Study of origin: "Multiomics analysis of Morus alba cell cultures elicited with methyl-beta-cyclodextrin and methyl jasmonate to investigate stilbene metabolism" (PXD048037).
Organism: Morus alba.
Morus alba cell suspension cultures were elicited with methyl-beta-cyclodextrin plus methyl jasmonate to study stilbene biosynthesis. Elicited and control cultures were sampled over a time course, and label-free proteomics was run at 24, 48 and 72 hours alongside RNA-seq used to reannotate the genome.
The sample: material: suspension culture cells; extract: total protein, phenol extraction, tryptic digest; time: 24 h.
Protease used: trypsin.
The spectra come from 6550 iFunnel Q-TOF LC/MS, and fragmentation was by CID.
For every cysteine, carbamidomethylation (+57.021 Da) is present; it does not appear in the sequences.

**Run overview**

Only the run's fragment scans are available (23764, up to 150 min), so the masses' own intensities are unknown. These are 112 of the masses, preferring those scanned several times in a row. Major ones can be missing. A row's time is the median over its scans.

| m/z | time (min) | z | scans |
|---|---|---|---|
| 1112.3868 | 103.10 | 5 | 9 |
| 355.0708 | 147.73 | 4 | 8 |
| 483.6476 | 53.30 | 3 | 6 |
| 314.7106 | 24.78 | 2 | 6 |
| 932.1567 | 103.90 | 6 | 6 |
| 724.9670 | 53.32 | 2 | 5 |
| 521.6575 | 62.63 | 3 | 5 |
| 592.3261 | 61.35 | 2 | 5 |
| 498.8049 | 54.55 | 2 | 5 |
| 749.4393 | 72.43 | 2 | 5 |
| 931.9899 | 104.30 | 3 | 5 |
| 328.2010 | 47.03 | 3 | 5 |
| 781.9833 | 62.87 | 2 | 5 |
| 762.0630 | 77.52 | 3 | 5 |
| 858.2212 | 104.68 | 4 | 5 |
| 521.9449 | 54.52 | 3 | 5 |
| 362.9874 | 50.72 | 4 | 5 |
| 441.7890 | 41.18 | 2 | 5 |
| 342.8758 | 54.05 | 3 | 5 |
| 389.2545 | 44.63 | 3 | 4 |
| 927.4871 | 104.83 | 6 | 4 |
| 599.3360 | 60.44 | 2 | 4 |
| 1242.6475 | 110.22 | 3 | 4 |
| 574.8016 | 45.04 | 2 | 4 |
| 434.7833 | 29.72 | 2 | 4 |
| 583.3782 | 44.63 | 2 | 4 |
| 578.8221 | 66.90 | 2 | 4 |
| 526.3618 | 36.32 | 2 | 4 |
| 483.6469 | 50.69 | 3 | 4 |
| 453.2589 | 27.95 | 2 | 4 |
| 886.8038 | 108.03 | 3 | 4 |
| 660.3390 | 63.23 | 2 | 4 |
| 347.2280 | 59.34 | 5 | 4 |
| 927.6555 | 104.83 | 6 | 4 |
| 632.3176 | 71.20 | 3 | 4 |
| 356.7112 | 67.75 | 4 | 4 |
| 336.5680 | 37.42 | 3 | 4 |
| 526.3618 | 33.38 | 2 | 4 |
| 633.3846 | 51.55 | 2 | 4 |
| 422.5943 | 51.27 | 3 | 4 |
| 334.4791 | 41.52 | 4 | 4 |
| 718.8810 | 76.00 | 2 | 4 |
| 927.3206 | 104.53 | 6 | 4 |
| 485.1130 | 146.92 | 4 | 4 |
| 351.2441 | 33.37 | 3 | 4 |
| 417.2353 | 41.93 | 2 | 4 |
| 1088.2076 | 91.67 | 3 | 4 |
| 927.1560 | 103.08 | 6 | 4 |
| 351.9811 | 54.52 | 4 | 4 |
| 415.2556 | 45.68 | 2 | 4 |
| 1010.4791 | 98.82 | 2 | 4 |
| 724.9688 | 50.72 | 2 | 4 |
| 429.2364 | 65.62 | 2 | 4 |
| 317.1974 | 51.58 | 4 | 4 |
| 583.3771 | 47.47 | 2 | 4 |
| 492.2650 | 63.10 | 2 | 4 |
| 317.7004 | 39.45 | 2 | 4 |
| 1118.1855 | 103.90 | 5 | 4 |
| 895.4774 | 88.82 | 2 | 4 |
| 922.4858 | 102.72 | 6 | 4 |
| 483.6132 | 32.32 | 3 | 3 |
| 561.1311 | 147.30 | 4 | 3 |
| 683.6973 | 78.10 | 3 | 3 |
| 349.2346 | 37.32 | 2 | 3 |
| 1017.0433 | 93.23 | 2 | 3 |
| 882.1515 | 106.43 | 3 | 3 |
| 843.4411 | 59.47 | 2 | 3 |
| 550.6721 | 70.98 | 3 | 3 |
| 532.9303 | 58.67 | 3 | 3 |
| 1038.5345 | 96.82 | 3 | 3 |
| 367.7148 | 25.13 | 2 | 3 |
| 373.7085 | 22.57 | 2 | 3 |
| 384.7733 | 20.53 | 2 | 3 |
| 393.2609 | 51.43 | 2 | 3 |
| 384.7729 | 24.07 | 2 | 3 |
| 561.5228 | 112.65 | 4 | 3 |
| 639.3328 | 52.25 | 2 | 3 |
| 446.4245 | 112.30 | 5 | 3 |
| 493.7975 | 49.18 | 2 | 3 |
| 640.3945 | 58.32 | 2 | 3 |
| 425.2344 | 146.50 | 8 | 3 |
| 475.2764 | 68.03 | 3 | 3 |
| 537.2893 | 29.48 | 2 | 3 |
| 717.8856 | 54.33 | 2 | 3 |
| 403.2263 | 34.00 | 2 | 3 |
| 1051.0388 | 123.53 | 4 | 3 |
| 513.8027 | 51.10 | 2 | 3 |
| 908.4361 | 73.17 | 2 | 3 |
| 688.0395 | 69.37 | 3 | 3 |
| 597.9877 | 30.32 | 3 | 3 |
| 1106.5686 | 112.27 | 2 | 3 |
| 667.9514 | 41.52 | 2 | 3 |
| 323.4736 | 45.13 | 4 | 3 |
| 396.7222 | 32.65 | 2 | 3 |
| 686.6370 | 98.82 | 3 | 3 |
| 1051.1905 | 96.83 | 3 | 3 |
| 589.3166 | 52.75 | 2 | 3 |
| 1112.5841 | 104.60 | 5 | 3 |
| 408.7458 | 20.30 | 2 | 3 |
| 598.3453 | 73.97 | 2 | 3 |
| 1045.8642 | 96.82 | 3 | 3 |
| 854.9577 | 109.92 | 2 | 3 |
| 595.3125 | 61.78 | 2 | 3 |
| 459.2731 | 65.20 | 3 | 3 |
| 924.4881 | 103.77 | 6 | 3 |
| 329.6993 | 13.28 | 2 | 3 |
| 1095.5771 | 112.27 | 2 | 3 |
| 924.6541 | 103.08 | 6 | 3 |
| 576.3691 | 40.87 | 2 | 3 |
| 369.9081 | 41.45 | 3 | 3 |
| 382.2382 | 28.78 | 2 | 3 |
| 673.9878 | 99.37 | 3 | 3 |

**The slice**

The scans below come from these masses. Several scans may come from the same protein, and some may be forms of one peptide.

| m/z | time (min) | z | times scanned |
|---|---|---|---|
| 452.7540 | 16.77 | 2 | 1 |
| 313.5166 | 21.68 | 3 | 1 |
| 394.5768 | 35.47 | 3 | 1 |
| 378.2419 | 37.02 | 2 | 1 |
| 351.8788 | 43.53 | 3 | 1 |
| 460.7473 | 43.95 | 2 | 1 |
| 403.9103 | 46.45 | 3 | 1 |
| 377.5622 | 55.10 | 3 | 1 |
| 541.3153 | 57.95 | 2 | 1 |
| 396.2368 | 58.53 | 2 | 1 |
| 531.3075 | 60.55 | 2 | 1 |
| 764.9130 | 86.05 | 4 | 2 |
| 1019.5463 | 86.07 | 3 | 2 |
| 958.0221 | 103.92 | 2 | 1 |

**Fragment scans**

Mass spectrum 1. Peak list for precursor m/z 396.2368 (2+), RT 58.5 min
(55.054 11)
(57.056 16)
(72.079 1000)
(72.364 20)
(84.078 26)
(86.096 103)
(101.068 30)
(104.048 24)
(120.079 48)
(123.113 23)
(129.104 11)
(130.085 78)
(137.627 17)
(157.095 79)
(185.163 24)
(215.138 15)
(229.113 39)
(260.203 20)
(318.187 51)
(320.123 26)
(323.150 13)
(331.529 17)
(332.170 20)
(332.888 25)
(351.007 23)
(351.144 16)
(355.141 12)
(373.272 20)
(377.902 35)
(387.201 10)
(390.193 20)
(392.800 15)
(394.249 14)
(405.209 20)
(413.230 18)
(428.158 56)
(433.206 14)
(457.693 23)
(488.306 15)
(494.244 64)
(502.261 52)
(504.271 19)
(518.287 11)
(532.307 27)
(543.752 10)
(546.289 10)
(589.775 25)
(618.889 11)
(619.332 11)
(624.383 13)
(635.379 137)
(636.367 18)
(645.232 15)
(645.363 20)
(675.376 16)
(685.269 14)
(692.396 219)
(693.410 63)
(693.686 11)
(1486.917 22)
Candidate: VGFEIVK
Posterior probability: 99%
Peak annotations:
488.31 → y4
635.38 → y5
318.19 → y5^2
692.40 → y6
157.10 → b2
433.21 → b4
546.29 → b5
645.36 → b6
130.09 → y1-NH3
675.38 → y6-NH3
129.10 → a2
405.21 → a4
72.08 → immonium V
86.10 → immonium L/I
120.08 → immonium F

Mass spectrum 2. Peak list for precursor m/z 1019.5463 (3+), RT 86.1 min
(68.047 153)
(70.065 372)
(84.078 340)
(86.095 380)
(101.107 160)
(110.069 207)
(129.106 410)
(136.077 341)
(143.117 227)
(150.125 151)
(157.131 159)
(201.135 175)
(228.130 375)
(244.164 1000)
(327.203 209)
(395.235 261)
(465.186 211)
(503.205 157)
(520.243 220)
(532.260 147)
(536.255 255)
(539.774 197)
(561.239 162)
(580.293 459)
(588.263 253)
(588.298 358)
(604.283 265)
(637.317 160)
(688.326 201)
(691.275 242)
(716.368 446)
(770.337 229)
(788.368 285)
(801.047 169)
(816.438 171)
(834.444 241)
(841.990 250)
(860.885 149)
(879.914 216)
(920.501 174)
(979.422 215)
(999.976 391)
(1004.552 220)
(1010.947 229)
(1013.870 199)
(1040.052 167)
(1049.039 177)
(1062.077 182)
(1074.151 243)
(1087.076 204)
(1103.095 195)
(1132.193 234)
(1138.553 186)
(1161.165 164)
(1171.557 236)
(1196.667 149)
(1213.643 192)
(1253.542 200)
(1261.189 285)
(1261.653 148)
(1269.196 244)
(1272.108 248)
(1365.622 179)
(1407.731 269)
Candidate: LNYELTVKPVILGLETDHSVVAEYEPK
Posterior probability: 90%
Peak annotations:
244.16 → y2
637.32 → y11^2
1269.20 → y23^2
228.13 → b2
520.24 → b4
841.99 → b15^2
1062.08 → b19^2
1196.67 → b22^2
1261.19 → b23^2
1040.05 → y19-NH3^2
503.21 → b4-NH3
716.37 → b6-H2O
1103.10 → b20-NH3^2
1013.87 → precursor-NH3^3
70.07 → immonium P
86.10 → immonium L/I
101.11 → immonium K
110.07 → immonium H
136.08 → immonium Y

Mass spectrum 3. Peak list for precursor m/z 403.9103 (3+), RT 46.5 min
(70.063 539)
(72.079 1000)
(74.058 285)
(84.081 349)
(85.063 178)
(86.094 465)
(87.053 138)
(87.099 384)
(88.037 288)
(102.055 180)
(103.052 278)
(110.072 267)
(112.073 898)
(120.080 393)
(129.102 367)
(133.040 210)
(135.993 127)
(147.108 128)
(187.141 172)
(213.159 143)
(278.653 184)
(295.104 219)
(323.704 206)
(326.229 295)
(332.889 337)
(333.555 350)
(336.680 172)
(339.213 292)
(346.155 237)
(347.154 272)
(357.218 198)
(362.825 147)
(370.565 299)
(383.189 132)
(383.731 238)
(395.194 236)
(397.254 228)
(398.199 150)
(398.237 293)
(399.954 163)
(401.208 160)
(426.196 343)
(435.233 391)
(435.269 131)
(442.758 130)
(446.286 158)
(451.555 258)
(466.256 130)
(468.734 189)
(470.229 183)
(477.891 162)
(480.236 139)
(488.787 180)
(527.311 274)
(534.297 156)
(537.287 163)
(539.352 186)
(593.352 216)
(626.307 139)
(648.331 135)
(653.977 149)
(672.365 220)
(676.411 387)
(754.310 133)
Candidate: unidentified

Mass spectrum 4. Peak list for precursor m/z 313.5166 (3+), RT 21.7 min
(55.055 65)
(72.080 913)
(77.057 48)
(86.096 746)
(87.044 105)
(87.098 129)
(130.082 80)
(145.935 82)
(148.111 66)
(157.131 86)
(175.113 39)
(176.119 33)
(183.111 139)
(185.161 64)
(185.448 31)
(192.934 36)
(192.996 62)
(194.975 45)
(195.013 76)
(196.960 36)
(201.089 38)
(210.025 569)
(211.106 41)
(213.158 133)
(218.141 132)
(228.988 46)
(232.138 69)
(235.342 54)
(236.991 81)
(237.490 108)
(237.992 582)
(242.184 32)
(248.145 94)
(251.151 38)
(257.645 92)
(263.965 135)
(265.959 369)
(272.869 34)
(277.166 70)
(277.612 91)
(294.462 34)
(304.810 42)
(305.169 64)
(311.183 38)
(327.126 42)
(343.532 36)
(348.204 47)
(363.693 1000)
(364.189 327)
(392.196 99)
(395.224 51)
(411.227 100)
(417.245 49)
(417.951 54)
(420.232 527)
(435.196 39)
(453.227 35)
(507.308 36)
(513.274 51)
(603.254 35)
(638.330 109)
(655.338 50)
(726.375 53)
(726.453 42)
Candidate: none found

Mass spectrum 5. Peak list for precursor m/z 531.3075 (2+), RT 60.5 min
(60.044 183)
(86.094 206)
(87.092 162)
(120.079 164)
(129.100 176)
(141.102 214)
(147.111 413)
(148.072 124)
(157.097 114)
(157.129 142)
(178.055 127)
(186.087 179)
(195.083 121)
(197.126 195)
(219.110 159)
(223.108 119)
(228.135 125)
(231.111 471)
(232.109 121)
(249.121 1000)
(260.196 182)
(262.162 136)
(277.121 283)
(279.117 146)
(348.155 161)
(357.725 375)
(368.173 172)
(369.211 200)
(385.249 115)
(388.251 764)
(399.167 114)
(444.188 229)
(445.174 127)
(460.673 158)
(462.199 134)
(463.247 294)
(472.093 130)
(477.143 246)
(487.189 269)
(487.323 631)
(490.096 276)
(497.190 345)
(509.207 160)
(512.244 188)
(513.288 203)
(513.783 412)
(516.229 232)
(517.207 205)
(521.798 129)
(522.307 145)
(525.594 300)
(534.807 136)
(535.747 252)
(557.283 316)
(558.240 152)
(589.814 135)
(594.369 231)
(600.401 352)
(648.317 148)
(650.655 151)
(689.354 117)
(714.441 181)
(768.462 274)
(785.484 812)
Candidate: EFANLVGAIK
Posterior probability: 99%
Peak annotations:
147.11 → y1
260.20 → y2
388.25 → y4
487.32 → y5
600.40 → y6
714.44 → y7
357.73 → y7^2
785.48 → y8
277.12 → b2
348.16 → b3
462.20 → b4
129.10 → y1-H2O
768.46 → y8-NH3
444.19 → b4-H2O
445.17 → b4-NH3
557.28 → b5-H2O
249.12 → a2
522.31 → precursor-H2O^2
157.10 → int. VG
186.09 → int. AN
219.11 → int. FA
228.14 → int. NL
86.09 → immonium L/I
120.08 → immonium F

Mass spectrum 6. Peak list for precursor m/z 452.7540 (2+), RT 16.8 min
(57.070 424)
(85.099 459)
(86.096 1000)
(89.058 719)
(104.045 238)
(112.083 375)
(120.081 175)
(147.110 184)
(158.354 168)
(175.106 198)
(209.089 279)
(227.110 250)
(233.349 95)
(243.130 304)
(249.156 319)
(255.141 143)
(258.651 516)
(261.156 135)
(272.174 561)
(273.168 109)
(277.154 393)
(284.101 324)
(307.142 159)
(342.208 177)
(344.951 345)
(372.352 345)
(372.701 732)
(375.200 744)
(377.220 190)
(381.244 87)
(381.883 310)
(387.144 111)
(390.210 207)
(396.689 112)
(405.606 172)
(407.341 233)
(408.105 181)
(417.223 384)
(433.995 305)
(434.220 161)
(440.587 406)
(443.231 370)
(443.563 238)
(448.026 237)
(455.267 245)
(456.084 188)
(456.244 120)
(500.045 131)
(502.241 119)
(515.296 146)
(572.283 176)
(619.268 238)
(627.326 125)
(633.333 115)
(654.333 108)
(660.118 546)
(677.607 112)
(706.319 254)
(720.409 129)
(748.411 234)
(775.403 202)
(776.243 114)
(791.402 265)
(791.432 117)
Candidate: LFESRPR
Posterior probability: 70%
Not ruled out: another sequence or form (30%)
Peak annotations:
272.17 → y2
515.30 → y4
791.40 → y6
261.16 → b2
390.21 → b3
633.33 → b5
255.14 → y2-NH3
249.16 → y4-H2O^2
627.33 → y5-NH3
86.10 → immonium L/I
120.08 → immonium F

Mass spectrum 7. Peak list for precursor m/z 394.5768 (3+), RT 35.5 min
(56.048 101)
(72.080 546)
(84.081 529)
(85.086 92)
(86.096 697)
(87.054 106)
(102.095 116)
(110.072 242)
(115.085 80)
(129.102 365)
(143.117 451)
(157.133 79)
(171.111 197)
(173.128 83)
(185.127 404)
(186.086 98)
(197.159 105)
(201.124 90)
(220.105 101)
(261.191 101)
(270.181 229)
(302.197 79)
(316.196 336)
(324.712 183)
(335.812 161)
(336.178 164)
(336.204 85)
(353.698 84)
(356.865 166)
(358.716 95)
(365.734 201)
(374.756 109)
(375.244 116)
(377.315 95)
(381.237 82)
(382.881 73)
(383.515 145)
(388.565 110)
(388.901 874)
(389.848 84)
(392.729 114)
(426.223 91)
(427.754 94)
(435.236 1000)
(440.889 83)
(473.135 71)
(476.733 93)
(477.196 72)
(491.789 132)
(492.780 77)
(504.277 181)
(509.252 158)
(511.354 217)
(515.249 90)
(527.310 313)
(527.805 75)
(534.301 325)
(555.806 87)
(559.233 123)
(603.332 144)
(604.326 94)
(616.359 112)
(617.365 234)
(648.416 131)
Candidate: KAVVIHVPYR
Posterior probability: 99%
Peak annotations:
435.24 → y3
534.30 → y4
392.73 → y6^2
491.79 → y8^2
527.31 → y9^2
511.35 → b5
648.42 → b6
324.71 → b6^2
316.20 → b6-NH3^2
365.73 → b7-NH3^2
388.57 → precursor-H2O^3
388.90 → precursor-NH3^3
143.12 → int. AV-CO
171.11 → int. AV
270.18 → int. AVV
72.08 → immonium V
84.08 → immonium K-NH3
86.10 → immonium L/I
110.07 → immonium H

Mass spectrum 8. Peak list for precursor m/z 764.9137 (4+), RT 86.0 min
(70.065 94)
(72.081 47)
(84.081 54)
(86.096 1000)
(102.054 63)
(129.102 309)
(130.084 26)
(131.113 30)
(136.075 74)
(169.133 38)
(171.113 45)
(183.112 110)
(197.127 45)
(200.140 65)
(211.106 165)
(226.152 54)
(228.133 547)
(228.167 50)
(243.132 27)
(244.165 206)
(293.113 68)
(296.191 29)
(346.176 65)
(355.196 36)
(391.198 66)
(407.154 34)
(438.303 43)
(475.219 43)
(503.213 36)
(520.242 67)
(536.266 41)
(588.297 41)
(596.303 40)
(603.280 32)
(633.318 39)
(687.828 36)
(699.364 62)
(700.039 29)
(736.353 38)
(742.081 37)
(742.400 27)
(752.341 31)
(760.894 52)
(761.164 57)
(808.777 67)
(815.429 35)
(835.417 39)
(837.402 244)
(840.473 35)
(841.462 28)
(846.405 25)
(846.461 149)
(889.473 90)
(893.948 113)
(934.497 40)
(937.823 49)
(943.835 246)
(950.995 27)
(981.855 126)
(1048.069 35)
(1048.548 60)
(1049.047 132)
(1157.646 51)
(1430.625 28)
The same neutral mass as scan 2, at another charge and at about the same time. The peaks in common include scan 2's b2, b4 and y2.
Candidate: LNYELTVKPVILGLETDHSVVAEYEPK
Posterior probability: 99%
Peak annotations:
244.17 → y2
536.27 → y4
736.35 → y6
835.42 → y7
934.50 → y8
687.83 → y12^2
752.34 → y13^2
837.40 → y15^2
893.95 → y16^2
596.30 → y16^3
1048.55 → y19^2
699.36 → y19^3
742.08 → y20^3
808.78 → y22^3
846.46 → y23^3
889.47 → y24^3
943.84 → y25^3
981.86 → y26^3
228.13 → b2
391.20 → b3
520.24 → b4
633.32 → b5
1157.65 → b10
129.10 → y1-H2O
130.08 → y1-NH3
355.20 → y3-H2O
211.11 → b2-NH3
503.21 → b4-NH3
815.43 → b7-H2O
200.14 → a2
169.13 → int. PV-CO
171.11 → int. LG
197.13 → int. PV
243.13 → int. EL
293.11 → int. YE
407.15 → int. NYE
70.07 → immonium P
72.08 → immonium V
84.08 → immonium K-NH3
86.10 → immonium L/I
102.05 → immonium E
136.08 → immonium Y
1049.05 → y19^2 iso1

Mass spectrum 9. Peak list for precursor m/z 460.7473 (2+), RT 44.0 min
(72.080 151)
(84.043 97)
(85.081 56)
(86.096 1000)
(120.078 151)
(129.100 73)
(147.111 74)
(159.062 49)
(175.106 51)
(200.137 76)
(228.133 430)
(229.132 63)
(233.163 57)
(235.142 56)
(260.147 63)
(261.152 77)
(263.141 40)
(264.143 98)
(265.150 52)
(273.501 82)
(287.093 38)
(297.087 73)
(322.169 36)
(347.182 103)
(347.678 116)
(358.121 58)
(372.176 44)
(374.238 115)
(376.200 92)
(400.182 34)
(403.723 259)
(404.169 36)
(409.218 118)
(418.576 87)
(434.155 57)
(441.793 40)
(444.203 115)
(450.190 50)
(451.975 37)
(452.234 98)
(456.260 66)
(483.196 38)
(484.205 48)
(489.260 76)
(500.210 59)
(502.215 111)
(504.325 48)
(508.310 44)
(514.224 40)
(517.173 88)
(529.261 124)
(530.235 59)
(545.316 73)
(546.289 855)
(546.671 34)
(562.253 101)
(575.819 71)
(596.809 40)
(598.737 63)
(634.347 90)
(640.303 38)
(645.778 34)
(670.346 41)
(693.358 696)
Candidate: GGLFGDNIK
Posterior probability: 99%
Peak annotations:
147.11 → y1
374.24 → y3
489.26 → y4
546.29 → y5
693.36 → y6
347.18 → y6^2
403.72 → y7^2
228.13 → b3
129.10 → y1-H2O
529.26 → y5-NH3
200.14 → a3
452.23 → precursor-NH3^2
400.18 → int. GDNI
86.10 → immonium L/I
120.08 → immonium F

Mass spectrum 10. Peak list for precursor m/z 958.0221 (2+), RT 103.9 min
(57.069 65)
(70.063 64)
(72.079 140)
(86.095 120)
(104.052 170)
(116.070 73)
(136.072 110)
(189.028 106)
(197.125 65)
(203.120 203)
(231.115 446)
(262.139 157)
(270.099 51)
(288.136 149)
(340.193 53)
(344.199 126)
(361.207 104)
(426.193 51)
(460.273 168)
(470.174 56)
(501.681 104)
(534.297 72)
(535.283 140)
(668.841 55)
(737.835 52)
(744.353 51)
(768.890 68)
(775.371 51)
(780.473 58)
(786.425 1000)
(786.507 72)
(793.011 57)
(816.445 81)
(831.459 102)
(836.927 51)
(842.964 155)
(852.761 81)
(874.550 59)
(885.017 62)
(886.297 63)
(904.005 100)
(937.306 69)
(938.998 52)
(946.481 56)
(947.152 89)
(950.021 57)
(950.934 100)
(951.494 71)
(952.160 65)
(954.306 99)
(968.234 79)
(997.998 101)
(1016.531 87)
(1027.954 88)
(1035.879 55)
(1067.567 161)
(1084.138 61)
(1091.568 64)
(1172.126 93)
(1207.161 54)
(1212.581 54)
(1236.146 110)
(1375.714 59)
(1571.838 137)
Candidate: MVIPVGNIFQDLQVVDK
Posterior probability: 99%
Peak annotations:
262.14 → y2
361.21 → y3
460.27 → y4
816.45 → y7
1091.57 → y9
1375.71 → y12
1571.84 → y14
786.43 → y14^2
842.96 → y15^2
231.12 → b2
344.20 → b3
203.12 → a2
70.06 → immonium P
72.08 → immonium V
86.10 → immonium L/I
104.05 → immonium M

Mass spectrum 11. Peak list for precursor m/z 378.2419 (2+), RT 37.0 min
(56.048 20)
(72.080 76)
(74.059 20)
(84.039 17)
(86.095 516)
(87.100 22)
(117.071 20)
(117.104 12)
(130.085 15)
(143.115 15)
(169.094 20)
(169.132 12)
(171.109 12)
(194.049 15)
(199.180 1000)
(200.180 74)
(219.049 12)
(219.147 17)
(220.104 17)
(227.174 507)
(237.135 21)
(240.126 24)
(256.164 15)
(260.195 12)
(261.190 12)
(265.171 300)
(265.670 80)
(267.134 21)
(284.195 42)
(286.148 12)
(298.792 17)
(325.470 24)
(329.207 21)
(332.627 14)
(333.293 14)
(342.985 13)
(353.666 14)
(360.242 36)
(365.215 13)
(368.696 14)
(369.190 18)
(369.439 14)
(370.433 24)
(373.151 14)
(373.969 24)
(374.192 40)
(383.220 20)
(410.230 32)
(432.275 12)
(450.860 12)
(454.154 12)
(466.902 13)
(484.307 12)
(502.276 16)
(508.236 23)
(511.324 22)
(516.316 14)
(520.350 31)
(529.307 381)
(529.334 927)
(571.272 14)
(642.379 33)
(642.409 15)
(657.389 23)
Candidate: LIGSIPR
Posterior probability: 45%
Not ruled out: another sequence or form (55%)
Peak annotations:
529.31 → y5
227.17 → b2
284.20 → b3
484.31 → b5
199.18 → a2
86.10 → immonium L/I
87.10 → immonium L/I iso1

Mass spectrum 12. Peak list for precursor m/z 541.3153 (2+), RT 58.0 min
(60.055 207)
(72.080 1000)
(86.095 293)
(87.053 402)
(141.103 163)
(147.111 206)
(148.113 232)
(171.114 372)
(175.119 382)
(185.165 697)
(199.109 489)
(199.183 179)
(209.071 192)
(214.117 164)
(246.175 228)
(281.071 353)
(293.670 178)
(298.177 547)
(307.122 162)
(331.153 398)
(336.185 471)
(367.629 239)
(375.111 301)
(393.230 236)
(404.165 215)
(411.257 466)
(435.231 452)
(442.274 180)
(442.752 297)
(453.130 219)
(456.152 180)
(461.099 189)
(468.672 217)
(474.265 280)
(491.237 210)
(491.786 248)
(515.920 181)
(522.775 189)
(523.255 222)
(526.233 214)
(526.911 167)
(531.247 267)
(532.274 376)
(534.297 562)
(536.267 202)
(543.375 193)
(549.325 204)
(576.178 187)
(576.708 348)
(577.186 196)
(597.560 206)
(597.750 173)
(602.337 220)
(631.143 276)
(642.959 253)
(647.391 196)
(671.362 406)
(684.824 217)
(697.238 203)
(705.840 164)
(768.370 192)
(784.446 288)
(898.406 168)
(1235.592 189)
Relative to scan 7, this peptide measures about 100.09 Da lighter. The peaks in common include scan 7's y3, y4 and y8^2. Shifted by that mass: that scan's b5 to 411.26 (b4 here).
Candidate: (fo)-AVVIHVPYR
Posterior probability: 85%
Not ruled out: another sequence or form (15%)
Peak annotations:
175.12 → y1
435.23 → y3
534.30 → y4
671.36 → y5
336.19 → y5^2
784.45 → y6
491.79 → y8^2
199.11 → b2
298.18 → b3
411.26 → b4
647.39 → b6
171.11 → a2
72.08 → immonium V
86.10 → immonium L/I

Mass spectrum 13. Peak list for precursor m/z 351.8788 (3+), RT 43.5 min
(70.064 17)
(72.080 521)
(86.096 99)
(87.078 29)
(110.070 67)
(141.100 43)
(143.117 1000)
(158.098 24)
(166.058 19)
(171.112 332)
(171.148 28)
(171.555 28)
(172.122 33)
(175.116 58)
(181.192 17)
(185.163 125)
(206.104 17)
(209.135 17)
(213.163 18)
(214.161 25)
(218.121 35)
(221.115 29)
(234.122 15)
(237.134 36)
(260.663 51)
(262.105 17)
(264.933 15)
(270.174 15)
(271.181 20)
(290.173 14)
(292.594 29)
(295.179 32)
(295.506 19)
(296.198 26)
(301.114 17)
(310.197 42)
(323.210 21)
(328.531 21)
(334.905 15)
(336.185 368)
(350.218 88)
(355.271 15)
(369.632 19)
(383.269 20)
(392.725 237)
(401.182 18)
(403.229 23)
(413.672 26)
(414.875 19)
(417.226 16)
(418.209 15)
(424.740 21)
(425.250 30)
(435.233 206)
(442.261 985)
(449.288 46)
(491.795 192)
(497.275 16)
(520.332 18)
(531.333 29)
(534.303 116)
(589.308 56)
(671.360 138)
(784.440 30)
Against scan 12, the neutral mass is about 28.00 Da lighter. Shared peaks include that scan's y1, y3, y4, y5, y5^2, y6 and y8^2. Shifted by that mass: that scan's b2 to 171.11.
Candidate: AVVIHVPYR
Posterior probability: 99%
Peak annotations:
175.12 → y1
435.23 → y3
218.12 → y3^2
534.30 → y4
671.36 → y5
336.19 → y5^2
784.44 → y6
392.73 → y6^2
442.26 → y7^2
491.80 → y8^2
171.11 → b2
383.27 → b4
520.33 → b5
260.66 → b5^2
310.20 → b6^2
417.23 → y3-H2O
418.21 → y3-NH3
143.12 → a2
355.27 → a4
237.13 → int. HV
350.22 → int. VIH
449.29 → int. VVIH
70.06 → immonium P
72.08 → immonium V
86.10 → immonium L/I
110.07 → immonium H

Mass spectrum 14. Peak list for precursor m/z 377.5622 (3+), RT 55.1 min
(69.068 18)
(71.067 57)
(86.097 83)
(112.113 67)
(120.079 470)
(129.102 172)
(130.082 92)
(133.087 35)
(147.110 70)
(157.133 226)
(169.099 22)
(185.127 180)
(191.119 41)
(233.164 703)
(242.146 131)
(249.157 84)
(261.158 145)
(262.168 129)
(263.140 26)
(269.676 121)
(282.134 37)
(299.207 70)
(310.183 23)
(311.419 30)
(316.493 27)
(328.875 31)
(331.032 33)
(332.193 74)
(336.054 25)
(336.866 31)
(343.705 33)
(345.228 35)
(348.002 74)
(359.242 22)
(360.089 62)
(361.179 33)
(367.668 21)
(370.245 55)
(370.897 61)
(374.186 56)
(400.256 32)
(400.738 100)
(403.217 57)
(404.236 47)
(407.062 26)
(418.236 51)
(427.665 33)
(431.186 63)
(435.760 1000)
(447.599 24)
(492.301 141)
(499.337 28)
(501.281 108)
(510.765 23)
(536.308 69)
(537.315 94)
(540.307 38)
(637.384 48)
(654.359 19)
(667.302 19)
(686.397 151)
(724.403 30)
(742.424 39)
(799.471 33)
Candidate: FLALGKPAWK
Posterior probability: 99%
Peak annotations:
147.11 → y1
404.24 → y3
501.28 → y4
686.40 → y6
343.71 → y6^2
799.47 → y7
435.76 → y8^2
492.30 → y9^2
261.16 → b2
332.19 → b3
129.10 → y1-H2O
233.16 → a2
157.13 → int. LA-CO
185.13 → int. LA
242.15 → int. ALG
299.21 → int. LGK
370.25 → int. ALGK
86.10 → immonium L/I
120.08 → immonium F

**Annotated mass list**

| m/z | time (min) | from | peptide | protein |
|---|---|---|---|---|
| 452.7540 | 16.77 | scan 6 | LFESRPR (uncertain) | glutathione transferase (W9QWQ9), if the peptide is right |
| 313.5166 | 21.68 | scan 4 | unknown | - |
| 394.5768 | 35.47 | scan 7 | KAVVIHVPYR | 40S ribosomal protein S7 (W9R7J6) |
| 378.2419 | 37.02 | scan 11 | LIGSIPR (only a guess) | Homoserine kinase (W9QLK0), if the peptide is right |
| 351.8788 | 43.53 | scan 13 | AVVIHVPYR | 40S ribosomal protein S7 (W9R7J6) |
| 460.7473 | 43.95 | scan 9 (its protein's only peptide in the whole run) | GGLFGDNIK | Glutathione peroxidase (W9QHE0) (rests on one peptide) |
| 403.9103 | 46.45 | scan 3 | unknown | - |
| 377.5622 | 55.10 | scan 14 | FLALGKPAWK | Fumarylacetoacetase (W9QM42) |
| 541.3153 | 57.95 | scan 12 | (fo)-AVVIHVPYR | 40S ribosomal protein S7 (W9R7J6) |
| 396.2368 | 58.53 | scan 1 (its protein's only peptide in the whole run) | VGFEIVK | Methyltransferase (W9RC24) (rests on one peptide) |
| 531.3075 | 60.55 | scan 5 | EFANLVGAIK | Putative oxidoreductase (W9R5M8) |
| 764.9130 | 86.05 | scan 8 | LNYELTVKPVILGLETDHSVVAEYEPK | glutathione transferase (W9QWQ9) |
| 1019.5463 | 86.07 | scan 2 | LNYELTVKPVILGLETDHSVVAEYEPK | glutathione transferase (W9QWQ9) |
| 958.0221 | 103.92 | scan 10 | MVIPVGNIFQDLQVVDK | protein-L-isoaspartate(D-aspartate) O-methyltransferase (W9RSM5) |

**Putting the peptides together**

- Scans 7, 12 and 13: 2 peptides of 40S ribosomal protein S7 (L484_019950, W9R7J6, Morus notabilis). These scans cover residues 59-68 of its 191 residues.